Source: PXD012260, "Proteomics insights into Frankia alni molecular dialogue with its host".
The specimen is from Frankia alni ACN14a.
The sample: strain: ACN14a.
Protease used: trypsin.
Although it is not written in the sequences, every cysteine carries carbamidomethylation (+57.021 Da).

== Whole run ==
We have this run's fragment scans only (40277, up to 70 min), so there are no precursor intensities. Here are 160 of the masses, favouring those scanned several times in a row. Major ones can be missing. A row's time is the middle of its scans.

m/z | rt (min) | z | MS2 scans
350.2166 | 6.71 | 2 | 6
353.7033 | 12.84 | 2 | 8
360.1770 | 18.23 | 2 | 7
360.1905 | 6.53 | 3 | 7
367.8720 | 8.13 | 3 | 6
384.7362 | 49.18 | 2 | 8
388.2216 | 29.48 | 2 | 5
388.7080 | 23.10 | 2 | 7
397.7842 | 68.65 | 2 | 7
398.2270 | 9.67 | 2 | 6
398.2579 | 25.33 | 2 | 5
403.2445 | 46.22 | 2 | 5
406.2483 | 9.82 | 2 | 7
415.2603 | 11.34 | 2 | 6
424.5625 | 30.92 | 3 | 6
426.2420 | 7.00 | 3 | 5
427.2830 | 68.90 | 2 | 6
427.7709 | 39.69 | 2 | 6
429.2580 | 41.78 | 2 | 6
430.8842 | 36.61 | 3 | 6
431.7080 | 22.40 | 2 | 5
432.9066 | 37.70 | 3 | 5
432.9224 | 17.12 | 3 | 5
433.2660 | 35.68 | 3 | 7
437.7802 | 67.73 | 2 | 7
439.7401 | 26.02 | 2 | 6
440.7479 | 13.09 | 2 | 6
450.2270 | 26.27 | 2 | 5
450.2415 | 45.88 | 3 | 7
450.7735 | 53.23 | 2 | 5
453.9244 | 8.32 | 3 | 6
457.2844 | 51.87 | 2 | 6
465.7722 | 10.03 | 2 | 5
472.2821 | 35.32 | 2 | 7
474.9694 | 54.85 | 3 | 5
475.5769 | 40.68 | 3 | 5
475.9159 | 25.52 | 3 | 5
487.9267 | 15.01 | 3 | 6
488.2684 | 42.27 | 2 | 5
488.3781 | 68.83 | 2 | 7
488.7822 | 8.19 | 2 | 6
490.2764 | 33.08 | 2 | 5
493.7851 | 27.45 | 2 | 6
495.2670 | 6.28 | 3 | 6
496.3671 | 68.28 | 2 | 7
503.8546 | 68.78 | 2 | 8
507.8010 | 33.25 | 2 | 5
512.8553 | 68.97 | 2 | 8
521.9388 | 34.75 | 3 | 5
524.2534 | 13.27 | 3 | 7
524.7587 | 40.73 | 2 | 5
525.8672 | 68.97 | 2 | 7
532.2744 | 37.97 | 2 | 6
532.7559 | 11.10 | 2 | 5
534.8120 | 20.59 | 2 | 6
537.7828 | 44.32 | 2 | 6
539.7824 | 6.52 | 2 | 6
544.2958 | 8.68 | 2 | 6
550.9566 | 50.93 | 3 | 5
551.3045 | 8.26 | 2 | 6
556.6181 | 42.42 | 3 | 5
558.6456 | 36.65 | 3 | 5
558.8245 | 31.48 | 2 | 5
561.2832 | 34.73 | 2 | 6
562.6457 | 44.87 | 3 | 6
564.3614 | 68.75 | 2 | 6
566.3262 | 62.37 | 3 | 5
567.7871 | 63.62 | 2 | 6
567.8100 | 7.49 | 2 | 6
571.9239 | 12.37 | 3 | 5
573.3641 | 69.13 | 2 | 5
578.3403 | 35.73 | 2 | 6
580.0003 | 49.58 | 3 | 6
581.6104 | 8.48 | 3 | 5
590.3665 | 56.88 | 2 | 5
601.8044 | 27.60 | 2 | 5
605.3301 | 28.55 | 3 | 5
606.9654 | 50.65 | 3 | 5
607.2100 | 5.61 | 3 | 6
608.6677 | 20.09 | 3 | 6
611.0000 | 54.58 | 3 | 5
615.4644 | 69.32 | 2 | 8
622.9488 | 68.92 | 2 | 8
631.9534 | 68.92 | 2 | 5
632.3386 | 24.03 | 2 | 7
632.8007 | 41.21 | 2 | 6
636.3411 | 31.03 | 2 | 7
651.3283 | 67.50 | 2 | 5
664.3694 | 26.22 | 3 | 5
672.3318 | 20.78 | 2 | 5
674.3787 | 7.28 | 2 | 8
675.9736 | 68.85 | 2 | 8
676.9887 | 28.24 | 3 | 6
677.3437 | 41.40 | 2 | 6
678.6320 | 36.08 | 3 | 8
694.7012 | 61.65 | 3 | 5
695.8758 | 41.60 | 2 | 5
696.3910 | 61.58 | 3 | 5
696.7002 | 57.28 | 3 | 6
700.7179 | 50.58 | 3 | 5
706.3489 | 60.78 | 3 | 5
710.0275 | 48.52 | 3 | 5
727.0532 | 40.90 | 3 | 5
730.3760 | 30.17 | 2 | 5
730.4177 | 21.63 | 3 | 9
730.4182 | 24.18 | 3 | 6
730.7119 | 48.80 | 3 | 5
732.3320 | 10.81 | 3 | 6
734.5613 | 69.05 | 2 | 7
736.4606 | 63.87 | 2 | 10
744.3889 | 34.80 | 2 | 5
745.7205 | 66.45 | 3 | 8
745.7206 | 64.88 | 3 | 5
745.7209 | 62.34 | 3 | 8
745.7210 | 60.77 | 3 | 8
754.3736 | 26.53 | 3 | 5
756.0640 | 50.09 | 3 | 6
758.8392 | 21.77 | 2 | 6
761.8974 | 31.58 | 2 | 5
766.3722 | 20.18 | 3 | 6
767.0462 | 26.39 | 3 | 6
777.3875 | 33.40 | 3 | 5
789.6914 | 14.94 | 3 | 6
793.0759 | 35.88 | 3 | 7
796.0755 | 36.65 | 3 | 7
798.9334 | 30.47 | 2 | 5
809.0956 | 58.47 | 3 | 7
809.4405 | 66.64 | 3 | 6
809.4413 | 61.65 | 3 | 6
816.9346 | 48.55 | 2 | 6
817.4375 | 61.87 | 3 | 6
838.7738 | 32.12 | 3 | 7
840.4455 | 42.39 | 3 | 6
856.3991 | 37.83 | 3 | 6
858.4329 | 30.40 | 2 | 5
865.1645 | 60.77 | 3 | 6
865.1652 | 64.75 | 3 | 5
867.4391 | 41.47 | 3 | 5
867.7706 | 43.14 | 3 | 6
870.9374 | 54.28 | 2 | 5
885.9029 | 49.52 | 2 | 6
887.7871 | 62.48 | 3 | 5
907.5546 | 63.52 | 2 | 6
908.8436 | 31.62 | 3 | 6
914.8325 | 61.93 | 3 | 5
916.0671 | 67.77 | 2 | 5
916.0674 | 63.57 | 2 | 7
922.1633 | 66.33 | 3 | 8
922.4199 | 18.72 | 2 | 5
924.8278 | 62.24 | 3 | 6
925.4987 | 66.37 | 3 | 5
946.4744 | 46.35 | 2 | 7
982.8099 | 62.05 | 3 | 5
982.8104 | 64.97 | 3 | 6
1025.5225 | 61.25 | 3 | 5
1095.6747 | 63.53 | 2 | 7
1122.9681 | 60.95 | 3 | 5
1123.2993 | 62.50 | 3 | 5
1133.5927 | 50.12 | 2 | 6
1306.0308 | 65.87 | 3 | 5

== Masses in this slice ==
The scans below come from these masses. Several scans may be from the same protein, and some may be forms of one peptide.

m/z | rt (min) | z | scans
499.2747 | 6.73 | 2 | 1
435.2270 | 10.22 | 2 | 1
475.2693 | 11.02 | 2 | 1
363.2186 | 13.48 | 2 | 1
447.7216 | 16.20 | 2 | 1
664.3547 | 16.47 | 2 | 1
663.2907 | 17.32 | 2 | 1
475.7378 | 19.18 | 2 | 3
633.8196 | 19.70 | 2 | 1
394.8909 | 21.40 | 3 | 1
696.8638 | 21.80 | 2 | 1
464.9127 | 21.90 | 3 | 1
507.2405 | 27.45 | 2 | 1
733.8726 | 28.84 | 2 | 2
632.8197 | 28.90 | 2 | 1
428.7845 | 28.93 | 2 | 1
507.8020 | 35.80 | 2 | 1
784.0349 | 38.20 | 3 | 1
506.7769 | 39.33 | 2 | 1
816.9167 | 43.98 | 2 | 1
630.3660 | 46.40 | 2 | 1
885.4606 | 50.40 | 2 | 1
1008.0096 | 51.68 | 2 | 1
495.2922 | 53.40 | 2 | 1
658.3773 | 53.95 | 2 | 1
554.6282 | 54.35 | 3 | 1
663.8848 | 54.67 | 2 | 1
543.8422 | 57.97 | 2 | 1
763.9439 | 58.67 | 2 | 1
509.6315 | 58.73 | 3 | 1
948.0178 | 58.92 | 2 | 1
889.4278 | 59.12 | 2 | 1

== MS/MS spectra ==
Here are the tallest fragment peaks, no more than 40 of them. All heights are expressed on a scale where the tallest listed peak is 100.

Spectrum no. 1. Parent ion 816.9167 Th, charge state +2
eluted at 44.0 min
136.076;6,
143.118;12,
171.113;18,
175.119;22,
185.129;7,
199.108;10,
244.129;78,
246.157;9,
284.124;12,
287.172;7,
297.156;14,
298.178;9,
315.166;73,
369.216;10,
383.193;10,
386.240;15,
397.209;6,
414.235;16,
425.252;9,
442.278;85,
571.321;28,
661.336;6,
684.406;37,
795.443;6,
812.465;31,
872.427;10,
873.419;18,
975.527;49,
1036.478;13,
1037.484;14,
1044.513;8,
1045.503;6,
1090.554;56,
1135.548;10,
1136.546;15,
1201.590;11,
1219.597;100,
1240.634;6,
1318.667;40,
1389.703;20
Rank 1: SGVAVEDYQLEPVAR
Reliability: confident, 99%
Competing matches: -
Protein: Helicase (FRAAL0248, Q0RU19)
Peak labels:
136.076,imm Y
143.118,int. VA-CO
171.113,int. VA
175.119,y1
244.129,b3
246.157,y2
287.172,a4
297.156,b4-H2O
315.166,b4
386.240,a5
397.209,int. EPVA
414.235,b5
425.252,y4-NH3
442.278,y4
571.321,y5
684.406,y6
795.443,y7-NH3
812.465,y7
975.527,y8
1090.554,y9
1201.590,y10-H2O
1219.597,y10
1318.667,y11
1389.703,y12

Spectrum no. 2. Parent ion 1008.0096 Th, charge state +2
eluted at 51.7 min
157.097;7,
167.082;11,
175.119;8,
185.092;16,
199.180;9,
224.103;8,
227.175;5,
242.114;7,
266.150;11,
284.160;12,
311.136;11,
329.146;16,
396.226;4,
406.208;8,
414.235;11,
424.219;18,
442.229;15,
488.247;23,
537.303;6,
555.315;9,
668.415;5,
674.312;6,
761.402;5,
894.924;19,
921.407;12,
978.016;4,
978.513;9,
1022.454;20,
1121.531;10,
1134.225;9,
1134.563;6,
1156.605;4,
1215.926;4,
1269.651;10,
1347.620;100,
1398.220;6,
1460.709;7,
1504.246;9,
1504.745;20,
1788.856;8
Rank 1: ILPSGSLPEVTGGGFDSPER
Reliability: fairly confident, 90%
Competing matches: -
Protein: Helicase (FRAAL0248, Q0RU19)
Peak labels:
157.097,int. PS-CO
167.082,int. PS-H2O
175.119,y1
185.092,int. PS
199.180,a2
224.103,int. PSG-H2O
227.175,b2
242.114,int. PSG
329.146,int. PSGS
442.229,int. PSGSL
488.247,y4
537.303,b6-H2O
555.315,b6
674.312,y13^2
894.924,y18^2
921.407,y9
1022.454,y10
1121.531,y11
1347.620,y13
1460.709,y14
1788.856,y18

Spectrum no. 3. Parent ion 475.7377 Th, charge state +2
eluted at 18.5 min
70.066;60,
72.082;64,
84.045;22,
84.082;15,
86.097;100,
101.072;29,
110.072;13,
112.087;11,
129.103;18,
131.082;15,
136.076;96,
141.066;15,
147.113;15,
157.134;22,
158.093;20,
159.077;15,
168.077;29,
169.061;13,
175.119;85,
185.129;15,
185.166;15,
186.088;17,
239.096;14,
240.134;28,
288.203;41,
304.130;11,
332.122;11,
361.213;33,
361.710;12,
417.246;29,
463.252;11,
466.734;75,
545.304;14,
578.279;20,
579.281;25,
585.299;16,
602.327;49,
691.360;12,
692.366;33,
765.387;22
Rank 1: QGYGQEIR
Reliability: confident, 99%
Competing matches: -
Protein: Phospho-N-acetylmuramoyl-pentapeptide-transferase (mraY, Q0RNP4)
Peak labels:
84.045,imm E-H2O
86.097,imm L/I
101.072,a1
112.087,imm R-NH3
136.076,imm Y
158.093,a2
168.077,b2-H2O
169.061,b2-NH3
175.119,y1
186.088,b2
288.203,y2
332.122,b3-NH3
417.246,y3
466.734,prec-H2O^2
545.304,y4
585.299,y5-NH3
602.327,y5
765.387,y6

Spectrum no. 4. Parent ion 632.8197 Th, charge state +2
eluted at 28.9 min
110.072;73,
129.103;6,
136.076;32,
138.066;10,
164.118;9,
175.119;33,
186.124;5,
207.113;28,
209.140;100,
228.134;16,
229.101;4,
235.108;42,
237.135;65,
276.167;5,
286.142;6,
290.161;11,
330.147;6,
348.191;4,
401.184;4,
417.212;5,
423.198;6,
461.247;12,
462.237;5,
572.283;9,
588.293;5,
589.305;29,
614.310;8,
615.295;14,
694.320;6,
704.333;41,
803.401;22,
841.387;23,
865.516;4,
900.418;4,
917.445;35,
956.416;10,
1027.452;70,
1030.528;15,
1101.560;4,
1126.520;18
Rank 1: YALNVDQGQTR
Reliability: confident, 99%
Competing matches: -
Protein: GntR-family transcriptional regulator (FRAAL3126, Q0RL35)
Peak labels:
136.076,imm Y
175.119,y1
207.113,a2
235.108,b2
276.167,y2
348.191,b3
461.247,y4
462.237,b4
572.283,y5-NH3
589.305,y5
704.333,y6
803.401,y7
900.418,y8-NH3
917.445,y8
1030.528,y9
1101.560,y10
Another precursor seems to contribute: HVADFSAMTER, 2+, precursor 632.29. Ions: b2 237.135, b4 423.198, y6 694.320, y7 841.387, y8 956.416, y9 1027.452, y10 1126.520

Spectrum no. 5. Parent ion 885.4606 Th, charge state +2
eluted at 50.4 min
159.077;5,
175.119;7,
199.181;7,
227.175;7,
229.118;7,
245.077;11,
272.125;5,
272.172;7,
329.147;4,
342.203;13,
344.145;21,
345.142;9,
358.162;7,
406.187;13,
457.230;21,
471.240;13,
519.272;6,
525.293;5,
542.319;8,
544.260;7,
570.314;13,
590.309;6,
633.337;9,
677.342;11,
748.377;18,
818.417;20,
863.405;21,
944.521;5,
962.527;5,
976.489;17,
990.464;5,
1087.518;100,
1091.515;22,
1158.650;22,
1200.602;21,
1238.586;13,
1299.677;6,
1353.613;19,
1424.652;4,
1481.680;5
Rank 1: LLDEVLPGDGQPTYPR
Reliability: confident, 99%
Competing matches: -
Protein: Helicase (FRAAL0248, Q0RU19)
Peak labels:
175.119,y1
199.181,a2
227.175,b2
229.118,int. LD
245.077,int. DE
272.172,y2
342.203,b3
344.145,int. DEV
358.162,int. LDE
457.230,int. LDEV
471.240,b4
542.319,a5
544.260,y10^2
570.314,b5
633.337,y5
818.417,y7
990.464,y9
1087.518,y10
1200.602,y11
1299.677,y12
Another precursor seems to contribute: STTGADFDLDASAIACR, 2+, precursor 885.90. Ions: y3 406.187, y4 519.272, y5 590.309, y6 677.342, y7 748.377, y8 863.405, y9 976.489, y10 1091.515, y11 1238.586, y12 1353.613, y13 1424.652, y14 1481.680

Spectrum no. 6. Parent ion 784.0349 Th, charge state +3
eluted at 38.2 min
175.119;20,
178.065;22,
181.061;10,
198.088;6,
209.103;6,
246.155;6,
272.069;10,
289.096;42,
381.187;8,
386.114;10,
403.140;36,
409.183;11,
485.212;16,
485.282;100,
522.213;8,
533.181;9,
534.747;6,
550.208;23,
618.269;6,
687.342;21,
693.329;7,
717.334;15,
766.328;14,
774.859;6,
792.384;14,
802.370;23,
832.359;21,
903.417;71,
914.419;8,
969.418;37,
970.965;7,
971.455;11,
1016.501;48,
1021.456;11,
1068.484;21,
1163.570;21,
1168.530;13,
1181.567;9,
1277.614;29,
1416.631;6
Rank 1: AEAHLDEPSAFIVHDEEFHR isolated at M+1
Reliability: confident, 99%
Competing matches: -
Protein: GntR-family transcriptional regulator (FRAAL3126, Q0RL35)
Peak labels:
175.119,y1
381.187,a4
409.183,b4
485.212,y7^2
534.747,y8^2
693.329,y17^3
717.334,y5
792.384,y13^2
832.359,y6
914.419,y15^2
969.418,y7
970.965,y16^2
1021.456,b10
1068.484,y8
1163.570,y9-H2O
1168.530,b11
1181.567,y9

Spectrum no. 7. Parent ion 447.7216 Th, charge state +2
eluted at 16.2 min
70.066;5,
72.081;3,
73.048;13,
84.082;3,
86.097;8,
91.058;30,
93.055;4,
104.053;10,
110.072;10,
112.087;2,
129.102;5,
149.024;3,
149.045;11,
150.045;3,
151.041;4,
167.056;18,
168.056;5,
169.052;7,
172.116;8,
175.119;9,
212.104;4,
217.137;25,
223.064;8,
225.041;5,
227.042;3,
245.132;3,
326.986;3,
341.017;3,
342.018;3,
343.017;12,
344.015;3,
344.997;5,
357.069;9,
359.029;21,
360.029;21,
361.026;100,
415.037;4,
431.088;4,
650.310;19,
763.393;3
Rank 1: MLGSTTER
Reliability: fairly confident, 90%
Competing matches: -
Protein: Helicase (FRAAL0248, Q0RU19)
Peak labels:
86.097,imm L/I
104.053,imm M
112.087,imm R-NH3
175.119,y1
217.137,a2
245.132,b2
650.310,y6
763.393,y7

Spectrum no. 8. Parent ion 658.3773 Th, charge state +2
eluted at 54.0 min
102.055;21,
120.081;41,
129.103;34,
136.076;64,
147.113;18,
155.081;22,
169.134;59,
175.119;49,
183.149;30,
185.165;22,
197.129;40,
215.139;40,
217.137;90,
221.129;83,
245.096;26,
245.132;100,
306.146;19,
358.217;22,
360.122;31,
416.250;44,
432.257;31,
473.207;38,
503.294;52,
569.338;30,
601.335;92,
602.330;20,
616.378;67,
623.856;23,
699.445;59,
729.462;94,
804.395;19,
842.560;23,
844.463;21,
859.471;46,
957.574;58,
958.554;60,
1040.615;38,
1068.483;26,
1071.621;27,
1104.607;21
Rank 1: IMIVCPAGLTLK
Reliability: fairly confident, 90%
Competing matches: -
Protein: Helicase (FRAAL0248, Q0RU19)
Peak labels:
129.103,y1-H2O
147.113,y1
217.137,a2
245.132,b2
358.217,b3
699.445,y7
859.471,y8
1071.621,y10
Another precursor seems to contribute: LPM[Oxidation]DILLAGVTR, 2+, precursor 657.88. Ions: y1 175.119, y4 432.257, b4 473.207, y5 503.294, y6 616.378, y7 729.462, y9 957.574, y10 1104.607

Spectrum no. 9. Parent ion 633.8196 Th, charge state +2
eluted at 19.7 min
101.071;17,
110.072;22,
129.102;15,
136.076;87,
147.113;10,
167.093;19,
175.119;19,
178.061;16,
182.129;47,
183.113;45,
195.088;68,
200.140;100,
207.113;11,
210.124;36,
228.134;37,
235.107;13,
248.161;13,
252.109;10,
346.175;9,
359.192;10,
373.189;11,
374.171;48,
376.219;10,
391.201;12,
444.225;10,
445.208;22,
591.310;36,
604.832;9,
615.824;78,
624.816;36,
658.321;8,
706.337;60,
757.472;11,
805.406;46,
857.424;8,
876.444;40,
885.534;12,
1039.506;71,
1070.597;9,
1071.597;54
Rank 1: QVYAVDSQQTK
Reliability: confident, 99%
Competing matches: -
Protein: Helicase (FRAAL0248, Q0RU19)
Peak labels:
101.071,a1
129.102,y1-H2O
136.076,imm Y
147.113,y1
200.140,a2
207.113,int. YA-CO
210.124,b2-H2O
228.134,b2
235.107,int. YA
248.161,y2
359.192,y3-NH3
373.189,b3-H2O
374.171,b3-NH3
376.219,y3
391.201,b3
444.225,b4-H2O
445.208,b4-NH3
591.310,y5
624.816,prec-H2O^2
658.321,b6-H2O
706.337,y6
805.406,y7
876.444,y8
1039.506,y9

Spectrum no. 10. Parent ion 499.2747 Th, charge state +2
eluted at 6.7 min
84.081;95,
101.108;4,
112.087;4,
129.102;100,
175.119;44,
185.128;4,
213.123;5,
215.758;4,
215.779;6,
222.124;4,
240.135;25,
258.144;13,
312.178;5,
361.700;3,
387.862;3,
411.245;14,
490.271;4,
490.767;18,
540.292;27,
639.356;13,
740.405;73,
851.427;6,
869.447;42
Rank 1: KETVEVHR
Reliability: confident, 99%
Competing matches: -
Protein: GntR-family transcriptional regulator (FRAAL3126, Q0RL35)
Peak labels:
84.081,imm K-NH3
101.108,a1
112.087,imm R-NH3
175.119,y1
240.135,b2-H2O
258.144,b2
312.178,y2
361.700,y6-H2O^2
411.245,y3
490.271,prec-H2O^2
540.292,y4
639.356,y5
740.405,y6
869.447,y7

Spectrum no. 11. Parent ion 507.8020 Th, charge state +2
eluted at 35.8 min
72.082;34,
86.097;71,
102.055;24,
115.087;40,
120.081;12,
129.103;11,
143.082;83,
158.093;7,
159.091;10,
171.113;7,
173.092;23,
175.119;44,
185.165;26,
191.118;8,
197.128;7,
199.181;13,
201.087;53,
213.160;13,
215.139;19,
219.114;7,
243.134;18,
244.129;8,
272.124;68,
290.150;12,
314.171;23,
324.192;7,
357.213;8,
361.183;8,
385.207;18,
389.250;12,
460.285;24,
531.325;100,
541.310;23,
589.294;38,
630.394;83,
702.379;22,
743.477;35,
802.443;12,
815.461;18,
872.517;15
Rank 1: AAELVAATIR
Reliability: confident, 99%
Competing matches: -
Protein: GntR-family transcriptional regulator (FRAAL3126, Q0RL35)
Peak labels:
72.082,imm V
86.097,imm L/I
102.055,imm E
115.087,a2
143.082,b2
158.093,y1-NH3
171.113,int. VA
173.092,int. AT
175.119,y1
185.165,int. LV-CO
197.128,int. TI-H2O
213.160,int. LV
215.139,int. TI
243.134,int. EL
244.129,a3
272.124,b3
357.213,a4
385.207,b4
389.250,y3
460.285,y4
531.325,y5
630.394,y6
743.477,y7
872.517,y8
Another precursor seems to contribute: AELIEVADR, 2+, precursor 508.27. Ions: b2 201.087, b3 314.171, y3 361.183, y5 589.294, y6 702.379, y7 815.461

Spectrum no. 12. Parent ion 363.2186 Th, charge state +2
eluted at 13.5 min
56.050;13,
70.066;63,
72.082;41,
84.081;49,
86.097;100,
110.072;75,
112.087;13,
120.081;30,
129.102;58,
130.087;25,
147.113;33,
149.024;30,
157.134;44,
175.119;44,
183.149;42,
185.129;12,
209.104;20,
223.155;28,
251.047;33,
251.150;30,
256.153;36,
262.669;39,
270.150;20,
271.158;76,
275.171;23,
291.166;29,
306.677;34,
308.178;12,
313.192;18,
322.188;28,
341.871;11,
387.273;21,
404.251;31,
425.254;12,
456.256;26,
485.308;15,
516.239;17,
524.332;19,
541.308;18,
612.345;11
Rank 1: LAATPPR
Reliability: leaning, 75%
Competing matches: -
Protein: Uncharacterized protein (FRAAL2129, Q0RNV8), if the peptide is right
Peak labels:
70.066,imm P
86.097,imm L/I
112.087,imm R-NH3
157.134,a2
175.119,y1
185.129,b2
271.158,y5^2
306.677,y6^2
541.308,y5
612.345,y6

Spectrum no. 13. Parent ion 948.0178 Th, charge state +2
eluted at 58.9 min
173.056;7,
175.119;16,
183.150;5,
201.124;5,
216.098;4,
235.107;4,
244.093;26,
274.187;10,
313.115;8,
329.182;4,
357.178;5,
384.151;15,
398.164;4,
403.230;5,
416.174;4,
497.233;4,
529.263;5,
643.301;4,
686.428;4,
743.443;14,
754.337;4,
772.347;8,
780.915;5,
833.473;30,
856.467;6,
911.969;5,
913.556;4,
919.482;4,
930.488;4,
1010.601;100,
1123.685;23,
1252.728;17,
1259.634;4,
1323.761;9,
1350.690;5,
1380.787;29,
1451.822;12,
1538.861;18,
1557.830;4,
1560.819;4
Rank 1: DGAISAGAELPGIGALVEVR
Reliability: confident, 99%
Competing matches: -
Protein: Helicase (FRAAL0248, Q0RU19)
Peak labels:
173.056,b2
175.119,y1
201.124,int. IS
216.098,a3
244.093,b3
274.187,y2
329.182,a4
357.178,b4
403.230,y3
497.233,b6-H2O
643.301,b8
743.443,y7
754.337,b9-H2O
772.347,b9
913.556,y9
1010.601,y10
1123.685,y11
1252.728,y12
1323.761,y13
1380.787,y14
1451.822,y15
1538.861,y16

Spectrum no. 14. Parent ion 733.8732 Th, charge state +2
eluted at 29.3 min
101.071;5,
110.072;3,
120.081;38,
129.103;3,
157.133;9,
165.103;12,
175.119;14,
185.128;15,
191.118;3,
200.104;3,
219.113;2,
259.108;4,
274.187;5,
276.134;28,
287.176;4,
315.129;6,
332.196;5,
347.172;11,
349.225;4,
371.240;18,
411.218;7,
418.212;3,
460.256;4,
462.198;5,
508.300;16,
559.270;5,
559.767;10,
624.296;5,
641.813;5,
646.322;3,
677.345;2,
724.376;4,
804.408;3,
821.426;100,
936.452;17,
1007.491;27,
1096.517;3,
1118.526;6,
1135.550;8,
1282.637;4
Rank 1: LAFQADPSEHPVR
Reliability: confident, 99%
Competing matches: -
Protein: Helicase (FRAAL0248, Q0RU19)
Peak labels:
101.071,imm Q
110.072,imm H
120.081,imm F
157.133,a2
175.119,y1
185.128,b2
191.118,int. AF-CO
200.104,int. QA
219.113,int. AF
274.187,y2
276.134,int. FQ
315.129,int. QAD
332.196,b3
347.172,int. AFQ
371.240,y3
411.218,y7^2
418.212,int. AFQA
460.256,b4
462.198,int. FQAD
508.300,y4
559.270,y10-H2O^2
559.767,y10-NH3^2
641.813,y11^2
646.322,b6
724.376,y6
804.408,y7-NH3
821.426,y7
936.452,y8
1007.491,y9
1096.517,b10
1118.526,y10-NH3
1135.550,y10

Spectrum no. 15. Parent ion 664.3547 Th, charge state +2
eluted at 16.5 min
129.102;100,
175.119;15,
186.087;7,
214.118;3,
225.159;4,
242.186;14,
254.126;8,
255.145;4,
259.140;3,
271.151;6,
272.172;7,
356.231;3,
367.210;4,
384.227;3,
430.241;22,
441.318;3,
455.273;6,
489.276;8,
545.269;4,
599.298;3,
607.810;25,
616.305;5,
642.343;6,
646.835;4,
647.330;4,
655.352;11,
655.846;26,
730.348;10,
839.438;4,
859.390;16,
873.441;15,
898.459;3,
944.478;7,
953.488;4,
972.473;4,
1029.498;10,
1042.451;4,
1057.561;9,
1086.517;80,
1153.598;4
Rank 1: LKGGIENADGTPR
Reliability: confident, 99%
Competing matches: -
Protein: Helicase (FRAAL0248, Q0RU19)
Peak labels:
175.119,y1
186.087,int. NA
225.159,b2-NH3
242.186,b2
255.145,y2-NH3
272.172,y2
356.231,b4
430.241,y4
545.269,y5
599.298,y12-NH3^2
607.810,y12^2
616.305,y6
655.352,prec-H2O^2
730.348,y7
859.390,y8
898.459,b9
972.473,y9
1029.498,y10
1086.517,y11

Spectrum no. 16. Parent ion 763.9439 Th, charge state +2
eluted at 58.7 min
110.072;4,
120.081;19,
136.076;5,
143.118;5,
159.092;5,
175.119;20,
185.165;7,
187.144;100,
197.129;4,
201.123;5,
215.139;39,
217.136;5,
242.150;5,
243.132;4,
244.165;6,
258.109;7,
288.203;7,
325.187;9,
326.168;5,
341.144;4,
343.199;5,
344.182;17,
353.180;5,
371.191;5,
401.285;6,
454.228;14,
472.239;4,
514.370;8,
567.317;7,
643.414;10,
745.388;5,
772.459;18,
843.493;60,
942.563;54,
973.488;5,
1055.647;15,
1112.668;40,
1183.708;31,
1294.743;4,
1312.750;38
Rank 1: TIEAGLVAEELLLR
Reliability: confident, 99%
Competing matches: -
Protein: Helicase (FRAAL0248, Q0RU19)
Peak labels:
175.119,y1
187.144,a2
197.129,b2-H2O
215.139,b2
242.150,int. AGL
243.132,int. IE
258.109,int. EAG
288.203,y2
326.168,b3-H2O
344.182,b3
371.191,int. IEAG
401.285,y3
454.228,b5-H2O
472.239,b5
514.370,y4
567.317,b6-H2O
643.414,y5
772.459,y6
843.493,y7
942.563,y8
1055.647,y9
1112.668,y10
1183.708,y11
1294.743,y12-H2O
1312.750,y12

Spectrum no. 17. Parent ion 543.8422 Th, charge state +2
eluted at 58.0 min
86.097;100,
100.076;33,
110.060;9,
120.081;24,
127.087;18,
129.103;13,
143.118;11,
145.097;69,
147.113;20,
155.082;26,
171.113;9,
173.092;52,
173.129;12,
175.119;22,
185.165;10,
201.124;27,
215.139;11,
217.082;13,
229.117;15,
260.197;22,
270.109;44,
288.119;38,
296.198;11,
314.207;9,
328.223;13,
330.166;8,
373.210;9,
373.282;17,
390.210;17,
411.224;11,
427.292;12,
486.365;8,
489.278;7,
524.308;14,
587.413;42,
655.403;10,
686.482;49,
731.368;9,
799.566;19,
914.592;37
Rank 1: ATDLVTLLLK
Reliability: confident, 99%
Competing matches: -
Protein: Helicase (FRAAL0248, Q0RU19)
Peak labels:
86.097,imm L/I
129.103,y1-H2O
145.097,a2
147.113,y1
155.082,b2-H2O
173.092,b2
173.129,int. VT-CO
201.124,int. VT
215.139,int. TL
217.082,int. TD
229.117,int. DL
260.197,y2
270.109,b3-H2O
288.119,b3
296.198,int. LVT-H2O
314.207,int. LVT
328.223,int. TLL
330.166,int. TDL
373.282,y3
427.292,int. LVTL
486.365,y4
587.413,y5
686.482,y6
799.566,y7
914.592,y8

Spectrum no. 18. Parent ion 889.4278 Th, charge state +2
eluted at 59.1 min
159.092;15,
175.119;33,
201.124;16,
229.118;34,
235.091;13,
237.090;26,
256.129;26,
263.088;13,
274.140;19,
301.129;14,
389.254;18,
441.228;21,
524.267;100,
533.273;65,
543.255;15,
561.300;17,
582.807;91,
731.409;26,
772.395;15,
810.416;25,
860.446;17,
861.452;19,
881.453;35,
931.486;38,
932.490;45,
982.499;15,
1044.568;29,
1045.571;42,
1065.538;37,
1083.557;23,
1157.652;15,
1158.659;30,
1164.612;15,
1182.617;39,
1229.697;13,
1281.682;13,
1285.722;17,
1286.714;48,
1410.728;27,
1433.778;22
Rank 1: HYLEGPLATTVVEMMS
Reliability: confident, 99%
Competing matches: -
Protein: GntR-family transcriptional regulator (FRAAL3126, Q0RL35)
Peak labels:
201.124,int. TV
229.118,int. VE
235.091,int. MM-CO
237.090,y2
263.088,int. MM
301.129,b2
441.228,b8^2
533.273,b10-H2O^2
543.255,b4
582.807,b11-H2O^2
810.416,b7
881.453,b8
982.499,b9
1065.538,b10-H2O
1083.557,b10
1164.612,b11-H2O
1182.617,b11
1281.682,b12
1410.728,b13
Another precursor seems to contribute: SSVAFGALLAEGIGDTIR, 2+, precursor 888.98. Ions: y1 175.119, b3 274.140, y5 561.300, y7 731.409, y8 860.446, y9 931.486, y10 1044.568, y11 1157.652

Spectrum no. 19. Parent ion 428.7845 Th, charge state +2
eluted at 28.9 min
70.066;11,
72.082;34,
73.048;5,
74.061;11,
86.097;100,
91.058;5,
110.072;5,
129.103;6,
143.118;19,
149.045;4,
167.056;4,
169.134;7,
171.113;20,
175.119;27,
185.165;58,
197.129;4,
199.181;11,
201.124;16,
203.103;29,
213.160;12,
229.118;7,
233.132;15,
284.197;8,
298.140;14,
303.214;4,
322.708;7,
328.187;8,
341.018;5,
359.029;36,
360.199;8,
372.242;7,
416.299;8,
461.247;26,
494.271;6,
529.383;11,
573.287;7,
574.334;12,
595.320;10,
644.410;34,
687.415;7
Rank 1: LVDLIKR
Reliability: confident, 98%
Competing matches: -
Protein: GntR-family transcriptional regulator (FRAAL3126, Q0RL35)
Peak labels:
72.082,imm V
86.097,imm L/I
175.119,y1
185.165,a2
201.124,int. DL-CO
213.160,b2
229.118,int. DL
303.214,y2
322.708,y5^2
328.187,b3
372.242,y6^2
416.299,y3
529.383,y4
644.410,y5

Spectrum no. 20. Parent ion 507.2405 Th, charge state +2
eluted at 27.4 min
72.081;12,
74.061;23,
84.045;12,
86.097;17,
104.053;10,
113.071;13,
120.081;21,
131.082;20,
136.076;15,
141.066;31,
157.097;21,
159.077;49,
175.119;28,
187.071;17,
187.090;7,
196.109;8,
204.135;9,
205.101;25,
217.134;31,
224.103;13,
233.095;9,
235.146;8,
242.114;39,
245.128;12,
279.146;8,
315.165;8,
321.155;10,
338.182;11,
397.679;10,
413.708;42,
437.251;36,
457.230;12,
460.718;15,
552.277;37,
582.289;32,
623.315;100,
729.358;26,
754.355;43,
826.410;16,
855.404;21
Rank 1: GTTMADVYR
Reliability: confident, 99%
Competing matches: -
Protein: GntR-family transcriptional regulator (FRAAL3126, Q0RL35)
Peak labels:
72.081,imm V
74.061,imm T
104.053,imm M
131.082,a2
136.076,imm Y
141.066,b2-H2O
159.077,b2
175.119,y1
187.071,int. AD
205.101,int. TM-CO
233.095,int. TM
242.114,b3-H2O
321.155,y2-NH3
338.182,y2
437.251,y3
552.277,y4
623.315,y5
754.355,y6
855.404,y7

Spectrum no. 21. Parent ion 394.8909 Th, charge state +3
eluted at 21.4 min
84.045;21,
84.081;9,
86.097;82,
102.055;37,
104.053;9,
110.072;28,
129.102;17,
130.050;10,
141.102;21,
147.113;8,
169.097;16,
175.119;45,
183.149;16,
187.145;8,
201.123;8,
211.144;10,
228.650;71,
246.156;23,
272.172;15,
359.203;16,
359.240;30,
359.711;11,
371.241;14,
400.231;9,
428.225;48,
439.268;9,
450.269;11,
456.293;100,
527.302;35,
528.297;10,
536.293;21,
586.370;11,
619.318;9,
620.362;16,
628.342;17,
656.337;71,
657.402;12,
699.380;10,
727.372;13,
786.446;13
Rank 1: ARAEVEAPLAR
Reliability: confident, 99%
Competing matches: -
Protein: GntR-family transcriptional regulator (FRAAL3126, Q0RL35)
Peak labels:
84.045,imm E-H2O
86.097,imm L/I
102.055,imm E
141.102,int. AP-CO
169.097,int. AP
175.119,y1
183.149,int. PL-CO
211.144,int. PL
228.650,y4^2
246.156,y2
359.240,y3
400.231,a4
428.225,b4
439.268,y4-NH3
456.293,y4
628.342,a6
656.337,b6
699.380,a7
727.372,b7

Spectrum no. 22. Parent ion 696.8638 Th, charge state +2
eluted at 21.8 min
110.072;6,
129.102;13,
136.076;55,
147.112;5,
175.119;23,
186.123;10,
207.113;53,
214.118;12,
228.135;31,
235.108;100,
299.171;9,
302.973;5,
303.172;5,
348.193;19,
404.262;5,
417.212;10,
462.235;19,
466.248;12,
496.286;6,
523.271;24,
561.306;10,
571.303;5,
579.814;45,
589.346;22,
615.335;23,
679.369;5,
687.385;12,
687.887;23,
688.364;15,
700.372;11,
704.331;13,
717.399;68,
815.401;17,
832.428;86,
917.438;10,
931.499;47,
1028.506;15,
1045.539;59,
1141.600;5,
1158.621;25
Compared with scan 4, this peptide measures about 128.09 Da heavier. The peaks in common include that scan's b2, b3 and b4. Shifted by that mass: scan 4's y2 to 404.262 (y3 here), y4 to 589.346 (y5 here), y5 to 717.399 (y6 here), y6 to 832.428 (y7 here), y7 to 931.499 (y8 here).
Rank 1: YALNVDQGQTRK
Reliability: confident, 99%
Competing matches: -
Protein: GntR-family transcriptional regulator (FRAAL3126, Q0RL35)
Peak labels:
129.102,y1-H2O
136.076,imm Y
147.112,y1
186.123,int. NV-CO
207.113,a2
214.118,int. NV
228.135,int. LN
235.108,b2
299.171,int. ALN
348.193,b3
404.262,y3
462.235,b4
466.248,y8^2
523.271,y9^2
561.306,b5
571.303,y10-NH3^2
579.814,y10^2
589.346,y5
615.335,y11^2
700.372,y6-NH3
717.399,y6
815.401,y7-NH3
832.428,y7
931.499,y8
1028.506,y9-NH3
1045.539,y9
1141.600,y10-NH3
1158.621,y10

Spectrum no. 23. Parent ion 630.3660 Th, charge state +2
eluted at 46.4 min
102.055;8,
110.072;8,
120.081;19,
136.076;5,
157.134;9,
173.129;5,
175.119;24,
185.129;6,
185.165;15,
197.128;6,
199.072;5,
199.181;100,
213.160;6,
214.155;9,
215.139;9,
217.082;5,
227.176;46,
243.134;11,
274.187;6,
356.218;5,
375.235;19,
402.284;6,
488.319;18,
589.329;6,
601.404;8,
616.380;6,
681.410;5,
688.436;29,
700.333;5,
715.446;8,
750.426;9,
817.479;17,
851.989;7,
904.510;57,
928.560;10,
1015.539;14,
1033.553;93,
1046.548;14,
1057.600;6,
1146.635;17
Rank 1: ILESESLITVR
Reliability: confident, 99%
Competing matches: -
Protein: GntR-family transcriptional regulator (FRAAL3126, Q0RL35)
Peak labels:
102.055,imm E
175.119,y1
197.128,int. IT-H2O
199.072,int. ES-H2O
199.181,a2
215.139,int. IT
217.082,int. ES
227.176,b2
243.134,int. LE
274.187,y2
356.218,b3
375.235,y3
488.319,y4
601.404,y5
688.436,y6
817.479,y7
904.510,y8
1015.539,y9-H2O
1033.553,y9
1146.635,y10

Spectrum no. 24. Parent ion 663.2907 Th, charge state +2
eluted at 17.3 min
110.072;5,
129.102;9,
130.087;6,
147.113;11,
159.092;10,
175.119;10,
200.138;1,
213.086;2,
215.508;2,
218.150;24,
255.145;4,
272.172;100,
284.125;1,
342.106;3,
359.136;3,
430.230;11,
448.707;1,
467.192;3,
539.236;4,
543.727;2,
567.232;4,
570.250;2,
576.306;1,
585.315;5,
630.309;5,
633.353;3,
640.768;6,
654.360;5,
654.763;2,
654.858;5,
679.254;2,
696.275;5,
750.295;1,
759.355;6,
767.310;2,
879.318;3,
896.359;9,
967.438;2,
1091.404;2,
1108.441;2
Rank 1: WGDAHEAEPDAK
Reliability: confident, 99%
Competing matches: -
Protein: Helicase (FRAAL0248, Q0RU19)
Peak labels:
110.072,imm H
129.102,y1-H2O
130.087,y1-NH3
147.113,y1
159.092,imm W
200.138,y2-H2O
218.150,y2
284.125,int. PDA
359.136,b3
430.230,y4
448.707,y8^2
467.192,int. HEAE
539.236,a5
567.232,b5
570.250,y11^2
630.309,y6
696.275,b6
759.355,y7
767.310,b7
896.359,b8
967.438,y9
1108.441,b10

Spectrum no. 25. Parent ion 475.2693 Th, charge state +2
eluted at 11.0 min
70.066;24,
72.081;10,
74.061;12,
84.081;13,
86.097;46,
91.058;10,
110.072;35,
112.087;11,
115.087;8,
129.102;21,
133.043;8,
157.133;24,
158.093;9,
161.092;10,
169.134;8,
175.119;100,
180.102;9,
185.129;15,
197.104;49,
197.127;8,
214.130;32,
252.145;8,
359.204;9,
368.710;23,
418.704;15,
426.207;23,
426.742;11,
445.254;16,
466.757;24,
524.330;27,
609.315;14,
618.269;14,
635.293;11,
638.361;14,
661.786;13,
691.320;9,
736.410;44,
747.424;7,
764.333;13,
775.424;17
Rank 1: GRPDLVHR
Reliability: confident, 98%
Competing matches: -
Protein: GntR-family transcriptional regulator (FRAAL3126, Q0RL35)
Peak labels:
70.066,imm P
72.081,imm V
86.097,imm L/I
110.072,imm H
112.087,imm R-NH3
158.093,y1-NH3
175.119,y1
197.104,b2-NH3
214.130,b2
368.710,y6^2
426.207,b4
466.757,prec-NH3^2
524.330,y4
638.361,b6
736.410,y6
747.424,a7
775.424,b7

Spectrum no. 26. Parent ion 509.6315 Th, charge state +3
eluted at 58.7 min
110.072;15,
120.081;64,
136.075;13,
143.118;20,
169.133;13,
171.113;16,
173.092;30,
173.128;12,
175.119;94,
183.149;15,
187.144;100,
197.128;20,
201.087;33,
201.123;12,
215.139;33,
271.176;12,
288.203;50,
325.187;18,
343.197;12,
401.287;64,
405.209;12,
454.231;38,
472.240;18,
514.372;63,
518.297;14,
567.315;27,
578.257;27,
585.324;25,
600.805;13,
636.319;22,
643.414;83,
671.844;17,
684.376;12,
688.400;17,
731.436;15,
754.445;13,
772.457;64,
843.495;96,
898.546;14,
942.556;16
Same neutral mass as scan 16, at another charge and at about the same time. Recurring here: scan 16's y1, y2, y3, y4, y5, y6, y7 and y8.
Rank 1: TIEAGLVAEELLLR
Reliability: confident, 99%
Competing matches: -
Protein: Helicase (FRAAL0248, Q0RU19)
Peak labels:
143.118,int. GL-CO
171.113,int. GL
173.092,int. EA-CO
175.119,y1
187.144,a2
197.128,b2-H2O
201.087,int. EA
215.139,b2
271.176,y2-NH3
288.203,y2
401.287,y3
454.231,b5-H2O
472.240,b5
514.372,y4
567.315,b6-H2O
585.324,b6
643.414,y5
754.445,y6-H2O
772.457,y6
843.495,y7
942.556,y8

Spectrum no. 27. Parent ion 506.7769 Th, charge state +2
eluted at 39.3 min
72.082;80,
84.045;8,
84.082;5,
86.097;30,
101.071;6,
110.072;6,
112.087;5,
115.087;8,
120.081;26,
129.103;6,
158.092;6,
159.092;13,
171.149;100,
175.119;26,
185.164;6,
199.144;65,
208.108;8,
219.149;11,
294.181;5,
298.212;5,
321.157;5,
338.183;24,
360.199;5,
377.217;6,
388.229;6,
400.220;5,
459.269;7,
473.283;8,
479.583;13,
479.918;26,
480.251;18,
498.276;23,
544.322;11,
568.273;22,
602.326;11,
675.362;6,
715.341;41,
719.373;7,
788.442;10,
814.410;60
Rank 1: VVVFTEYR
Reliability: confident, 99%
Competing matches: -
Protein: Helicase (FRAAL0248, Q0RU19)
Peak labels:
72.082,imm V
84.045,imm E-H2O
112.087,imm R-NH3
120.081,imm F
158.092,y1-NH3
171.149,a2
175.119,y1
199.144,b2
298.212,b3
321.157,y2-NH3
338.183,y2
568.273,y4
715.341,y5
814.410,y6

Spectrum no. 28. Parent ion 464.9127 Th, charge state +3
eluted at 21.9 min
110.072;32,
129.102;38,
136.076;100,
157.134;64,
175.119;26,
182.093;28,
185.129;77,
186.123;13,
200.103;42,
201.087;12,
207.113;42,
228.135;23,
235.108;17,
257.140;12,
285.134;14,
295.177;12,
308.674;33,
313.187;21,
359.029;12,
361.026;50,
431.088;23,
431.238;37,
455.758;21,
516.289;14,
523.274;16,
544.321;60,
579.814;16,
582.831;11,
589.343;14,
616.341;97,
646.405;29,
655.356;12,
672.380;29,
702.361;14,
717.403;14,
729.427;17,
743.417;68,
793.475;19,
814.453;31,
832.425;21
Same neutral mass as scan 22, at another charge and at about the same time. The peaks in common include that scan's b2, y5, y6, y7, y9^2 and y10^2.
Rank 1: YALNVDQGQTRK
Reliability: fairly confident, 90%
Competing matches: -
Protein: GntR-family transcriptional regulator (FRAAL3126, Q0RL35)
Peak labels:
129.102,y1-H2O
136.076,imm Y
207.113,a2
235.108,b2
295.177,y5^2
523.274,y9^2
579.814,y10^2
589.343,y5
717.403,y6
832.425,y7
Another precursor seems to contribute: LAAQINAAR, 2+, precursor 464.27. Ions: y1 175.119, b2 185.129, y4 431.238, y5 544.321, y6 672.380, y7 743.417, y8 814.453

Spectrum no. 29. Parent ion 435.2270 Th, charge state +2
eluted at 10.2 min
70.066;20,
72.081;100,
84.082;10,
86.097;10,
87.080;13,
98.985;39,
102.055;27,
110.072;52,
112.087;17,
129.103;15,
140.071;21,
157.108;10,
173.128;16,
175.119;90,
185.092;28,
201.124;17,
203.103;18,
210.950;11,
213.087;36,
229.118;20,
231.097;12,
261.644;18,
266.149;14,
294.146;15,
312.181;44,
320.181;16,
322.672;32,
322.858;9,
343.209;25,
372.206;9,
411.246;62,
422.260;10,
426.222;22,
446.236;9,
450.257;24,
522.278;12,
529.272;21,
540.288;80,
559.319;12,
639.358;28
Against scan 10, this peptide measures about 128.10 Da lighter. Recurring here: that scan's y1, y2, y3, y4 and y5.
Rank 1: ETVEVHR
Reliability: confident, 99%
Competing matches: -
Protein: GntR-family transcriptional regulator (FRAAL3126, Q0RL35)
Peak labels:
72.081,imm V
102.055,a1
110.072,imm H
112.087,imm R-NH3
157.108,y1-H2O
173.128,int. TV-CO
175.119,y1
201.124,int. TV
203.103,a2
213.087,b2-H2O
229.118,int. VE
231.097,b2
261.644,y4-H2O^2
312.181,y2
320.181,y5^2
411.246,y3
426.222,prec-H2O^2
522.278,y4-H2O
540.288,y4
639.358,y5

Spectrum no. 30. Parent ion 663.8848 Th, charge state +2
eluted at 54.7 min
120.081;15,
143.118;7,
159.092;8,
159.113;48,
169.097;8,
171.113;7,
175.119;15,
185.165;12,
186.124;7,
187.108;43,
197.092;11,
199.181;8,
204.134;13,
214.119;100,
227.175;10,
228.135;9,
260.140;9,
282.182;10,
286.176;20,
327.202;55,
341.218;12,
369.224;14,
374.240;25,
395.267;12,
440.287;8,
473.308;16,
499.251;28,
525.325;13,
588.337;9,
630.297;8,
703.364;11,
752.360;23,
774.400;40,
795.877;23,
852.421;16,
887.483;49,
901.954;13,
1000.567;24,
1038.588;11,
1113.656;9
Rank 1: VNLLLADDVGLGK
Reliability: confident, 99%
Competing matches: -
Protein: Helicase (FRAAL0248, Q0RU19)
Peak labels:
143.118,int. GL-CO
171.113,int. GL
186.124,a2
187.108,y2-NH3
197.092,b2-NH3
199.181,int. LL-CO
204.134,y2
214.119,b2
227.175,int. LL
228.135,int. NL
327.202,b3
341.218,int. NLL
374.240,y4
440.287,b4
473.308,y5
588.337,y6
703.364,y7
774.400,y8
887.483,y9
1000.567,y10
1113.656,y11

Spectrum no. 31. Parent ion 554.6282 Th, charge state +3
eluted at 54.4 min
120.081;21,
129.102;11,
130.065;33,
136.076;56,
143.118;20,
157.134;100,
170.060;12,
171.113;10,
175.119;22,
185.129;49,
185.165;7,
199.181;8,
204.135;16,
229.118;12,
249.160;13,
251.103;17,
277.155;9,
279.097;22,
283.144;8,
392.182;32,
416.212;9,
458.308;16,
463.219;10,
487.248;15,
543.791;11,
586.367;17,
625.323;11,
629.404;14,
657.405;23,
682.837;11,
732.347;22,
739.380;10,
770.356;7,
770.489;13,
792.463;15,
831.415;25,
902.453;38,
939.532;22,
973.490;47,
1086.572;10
Rank 1: ALLDYLAAVCRPDGK
Reliability: confident, 99%
Competing matches: -
Protein: Helicase (FRAAL0248, Q0RU19)
Peak labels:
129.102,y1-H2O
136.076,imm Y
143.118,int. AV-CO
157.134,a2
171.113,int. AV
185.129,b2
204.135,y2
229.118,int. LD
249.160,int. YL-CO
251.103,int. DY-CO
277.155,int. YL
279.097,int. DY
392.182,int. LDY
416.212,y4
463.219,int. DYLA
487.248,y9^2
543.791,y10^2
625.323,y11^2
682.837,y12^2
732.347,y6
739.380,y13^2
831.415,y7
902.453,y8
973.490,y9
1086.572,y10

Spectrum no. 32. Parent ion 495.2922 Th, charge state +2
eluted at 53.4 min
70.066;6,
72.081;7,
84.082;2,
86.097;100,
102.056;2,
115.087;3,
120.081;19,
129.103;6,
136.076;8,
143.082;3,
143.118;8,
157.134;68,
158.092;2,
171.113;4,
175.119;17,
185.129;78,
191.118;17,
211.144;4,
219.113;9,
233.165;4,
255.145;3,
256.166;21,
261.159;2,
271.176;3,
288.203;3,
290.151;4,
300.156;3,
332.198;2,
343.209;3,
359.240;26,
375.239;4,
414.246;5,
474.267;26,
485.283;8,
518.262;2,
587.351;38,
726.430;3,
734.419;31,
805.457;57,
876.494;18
Rank 1: LAAFLDAIR
Reliability: confident, 99%
Competing matches: -
Protein: Helicase (FRAAL0248, Q0RU19)
Peak labels:
86.097,imm L/I
115.087,int. AA-CO
120.081,imm F
143.082,int. AA
157.134,a2
158.092,y1-NH3
175.119,y1
185.129,b2
191.118,int. AF-CO
219.113,int. AF
233.165,int. FL-CO
256.166,b3
261.159,int. FL
271.176,y2-NH3
288.203,y2
290.151,int. AAF
300.156,int. LDA
332.198,int. AFL
359.240,y3
474.267,y4
587.351,y5
734.419,y6
805.457,y7
876.494,y8

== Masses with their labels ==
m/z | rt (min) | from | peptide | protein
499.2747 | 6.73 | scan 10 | KETVEVHR | GntR-family transcriptional regulator (Q0RL35)
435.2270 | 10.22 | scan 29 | ETVEVHR | GntR-family transcriptional regulator (Q0RL35)
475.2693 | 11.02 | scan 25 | GRPDLVHR | GntR-family transcriptional regulator (Q0RL35)
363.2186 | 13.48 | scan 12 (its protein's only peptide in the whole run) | LAATPPR (uncertain) | Uncharacterized protein (Q0RNV8), if the peptide is right (rests on one peptide)
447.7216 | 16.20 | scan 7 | MLGSTTER | Helicase (Q0RU19)
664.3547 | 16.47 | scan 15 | LKGGIENADGTPR | Helicase (Q0RU19)
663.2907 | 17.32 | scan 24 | WGDAHEAEPDAK | Helicase (Q0RU19)
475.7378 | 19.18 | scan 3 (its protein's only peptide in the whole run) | QGYGQEIR | mraY (rests on one peptide)
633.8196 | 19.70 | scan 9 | QVYAVDSQQTK | Helicase (Q0RU19)
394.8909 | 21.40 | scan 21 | ARAEVEAPLAR | GntR-family transcriptional regulator (Q0RL35)
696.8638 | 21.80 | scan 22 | YALNVDQGQTRK | GntR-family transcriptional regulator (Q0RL35)
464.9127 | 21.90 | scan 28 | YALNVDQGQTRK | GntR-family transcriptional regulator (Q0RL35)
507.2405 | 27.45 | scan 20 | GTTMADVYR | GntR-family transcriptional regulator (Q0RL35)
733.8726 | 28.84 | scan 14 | LAFQADPSEHPVR | Helicase (Q0RU19)
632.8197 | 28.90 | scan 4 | YALNVDQGQTR | GntR-family transcriptional regulator (Q0RL35)
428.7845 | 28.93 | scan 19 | LVDLIKR | GntR-family transcriptional regulator (Q0RL35)
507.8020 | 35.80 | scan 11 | AAELVAATIR | GntR-family transcriptional regulator (Q0RL35)
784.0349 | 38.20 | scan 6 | AEAHLDEPSAFIVHDEEFHR isolated at M+1 | GntR-family transcriptional regulator (Q0RL35)
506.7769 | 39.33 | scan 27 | VVVFTEYR | Helicase (Q0RU19)
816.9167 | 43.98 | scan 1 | SGVAVEDYQLEPVAR | Helicase (Q0RU19)
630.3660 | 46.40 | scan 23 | ILESESLITVR | GntR-family transcriptional regulator (Q0RL35)
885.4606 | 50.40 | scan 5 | LLDEVLPGDGQPTYPR | Helicase (Q0RU19)
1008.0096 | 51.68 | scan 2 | ILPSGSLPEVTGGGFDSPER | Helicase (Q0RU19)
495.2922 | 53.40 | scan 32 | LAAFLDAIR | Helicase (Q0RU19)
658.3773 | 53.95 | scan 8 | IMIVCPAGLTLK | Helicase (Q0RU19)
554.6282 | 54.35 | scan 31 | ALLDYLAAVCRPDGK | Helicase (Q0RU19)
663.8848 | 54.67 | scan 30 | VNLLLADDVGLGK | Helicase (Q0RU19)
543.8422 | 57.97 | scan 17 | ATDLVTLLLK | Helicase (Q0RU19)
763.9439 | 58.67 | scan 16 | TIEAGLVAEELLLR | Helicase (Q0RU19)
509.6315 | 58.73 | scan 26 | TIEAGLVAEELLLR | Helicase (Q0RU19)
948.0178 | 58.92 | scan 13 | DGAISAGAELPGIGALVEVR | Helicase (Q0RU19)
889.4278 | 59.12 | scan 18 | HYLEGPLATTVVEMMS | GntR-family transcriptional regulator (Q0RL35)

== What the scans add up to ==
- Scans 1, 2, 5, 7, 8, 9, 13, 14, 15, 16, 17, 24, 26, 27, 30, 31 and 32: 16 peptides of Helicase (FRAAL0248, Q0RU19). These scans cover residues 40-47, 52-71, 136-164, 182-196, 203-229, 235-246, 302-317, 337-347, 405-417, 460-469, 573-584, 587-601, 608-615 and 652-664 of its 1159 residues.
- Scans 4, 6, 10, 11, 18, 19, 20, 21, 22, 23, 25, 28 and 29: 12 peptides of GntR-family transcriptional regulator (FRAAL3126, Q0RL35). These scans cover residues 14-23, 60-70, 99-118, 139-158, 187-205, 210-224 and 236-251 of its 251 residues.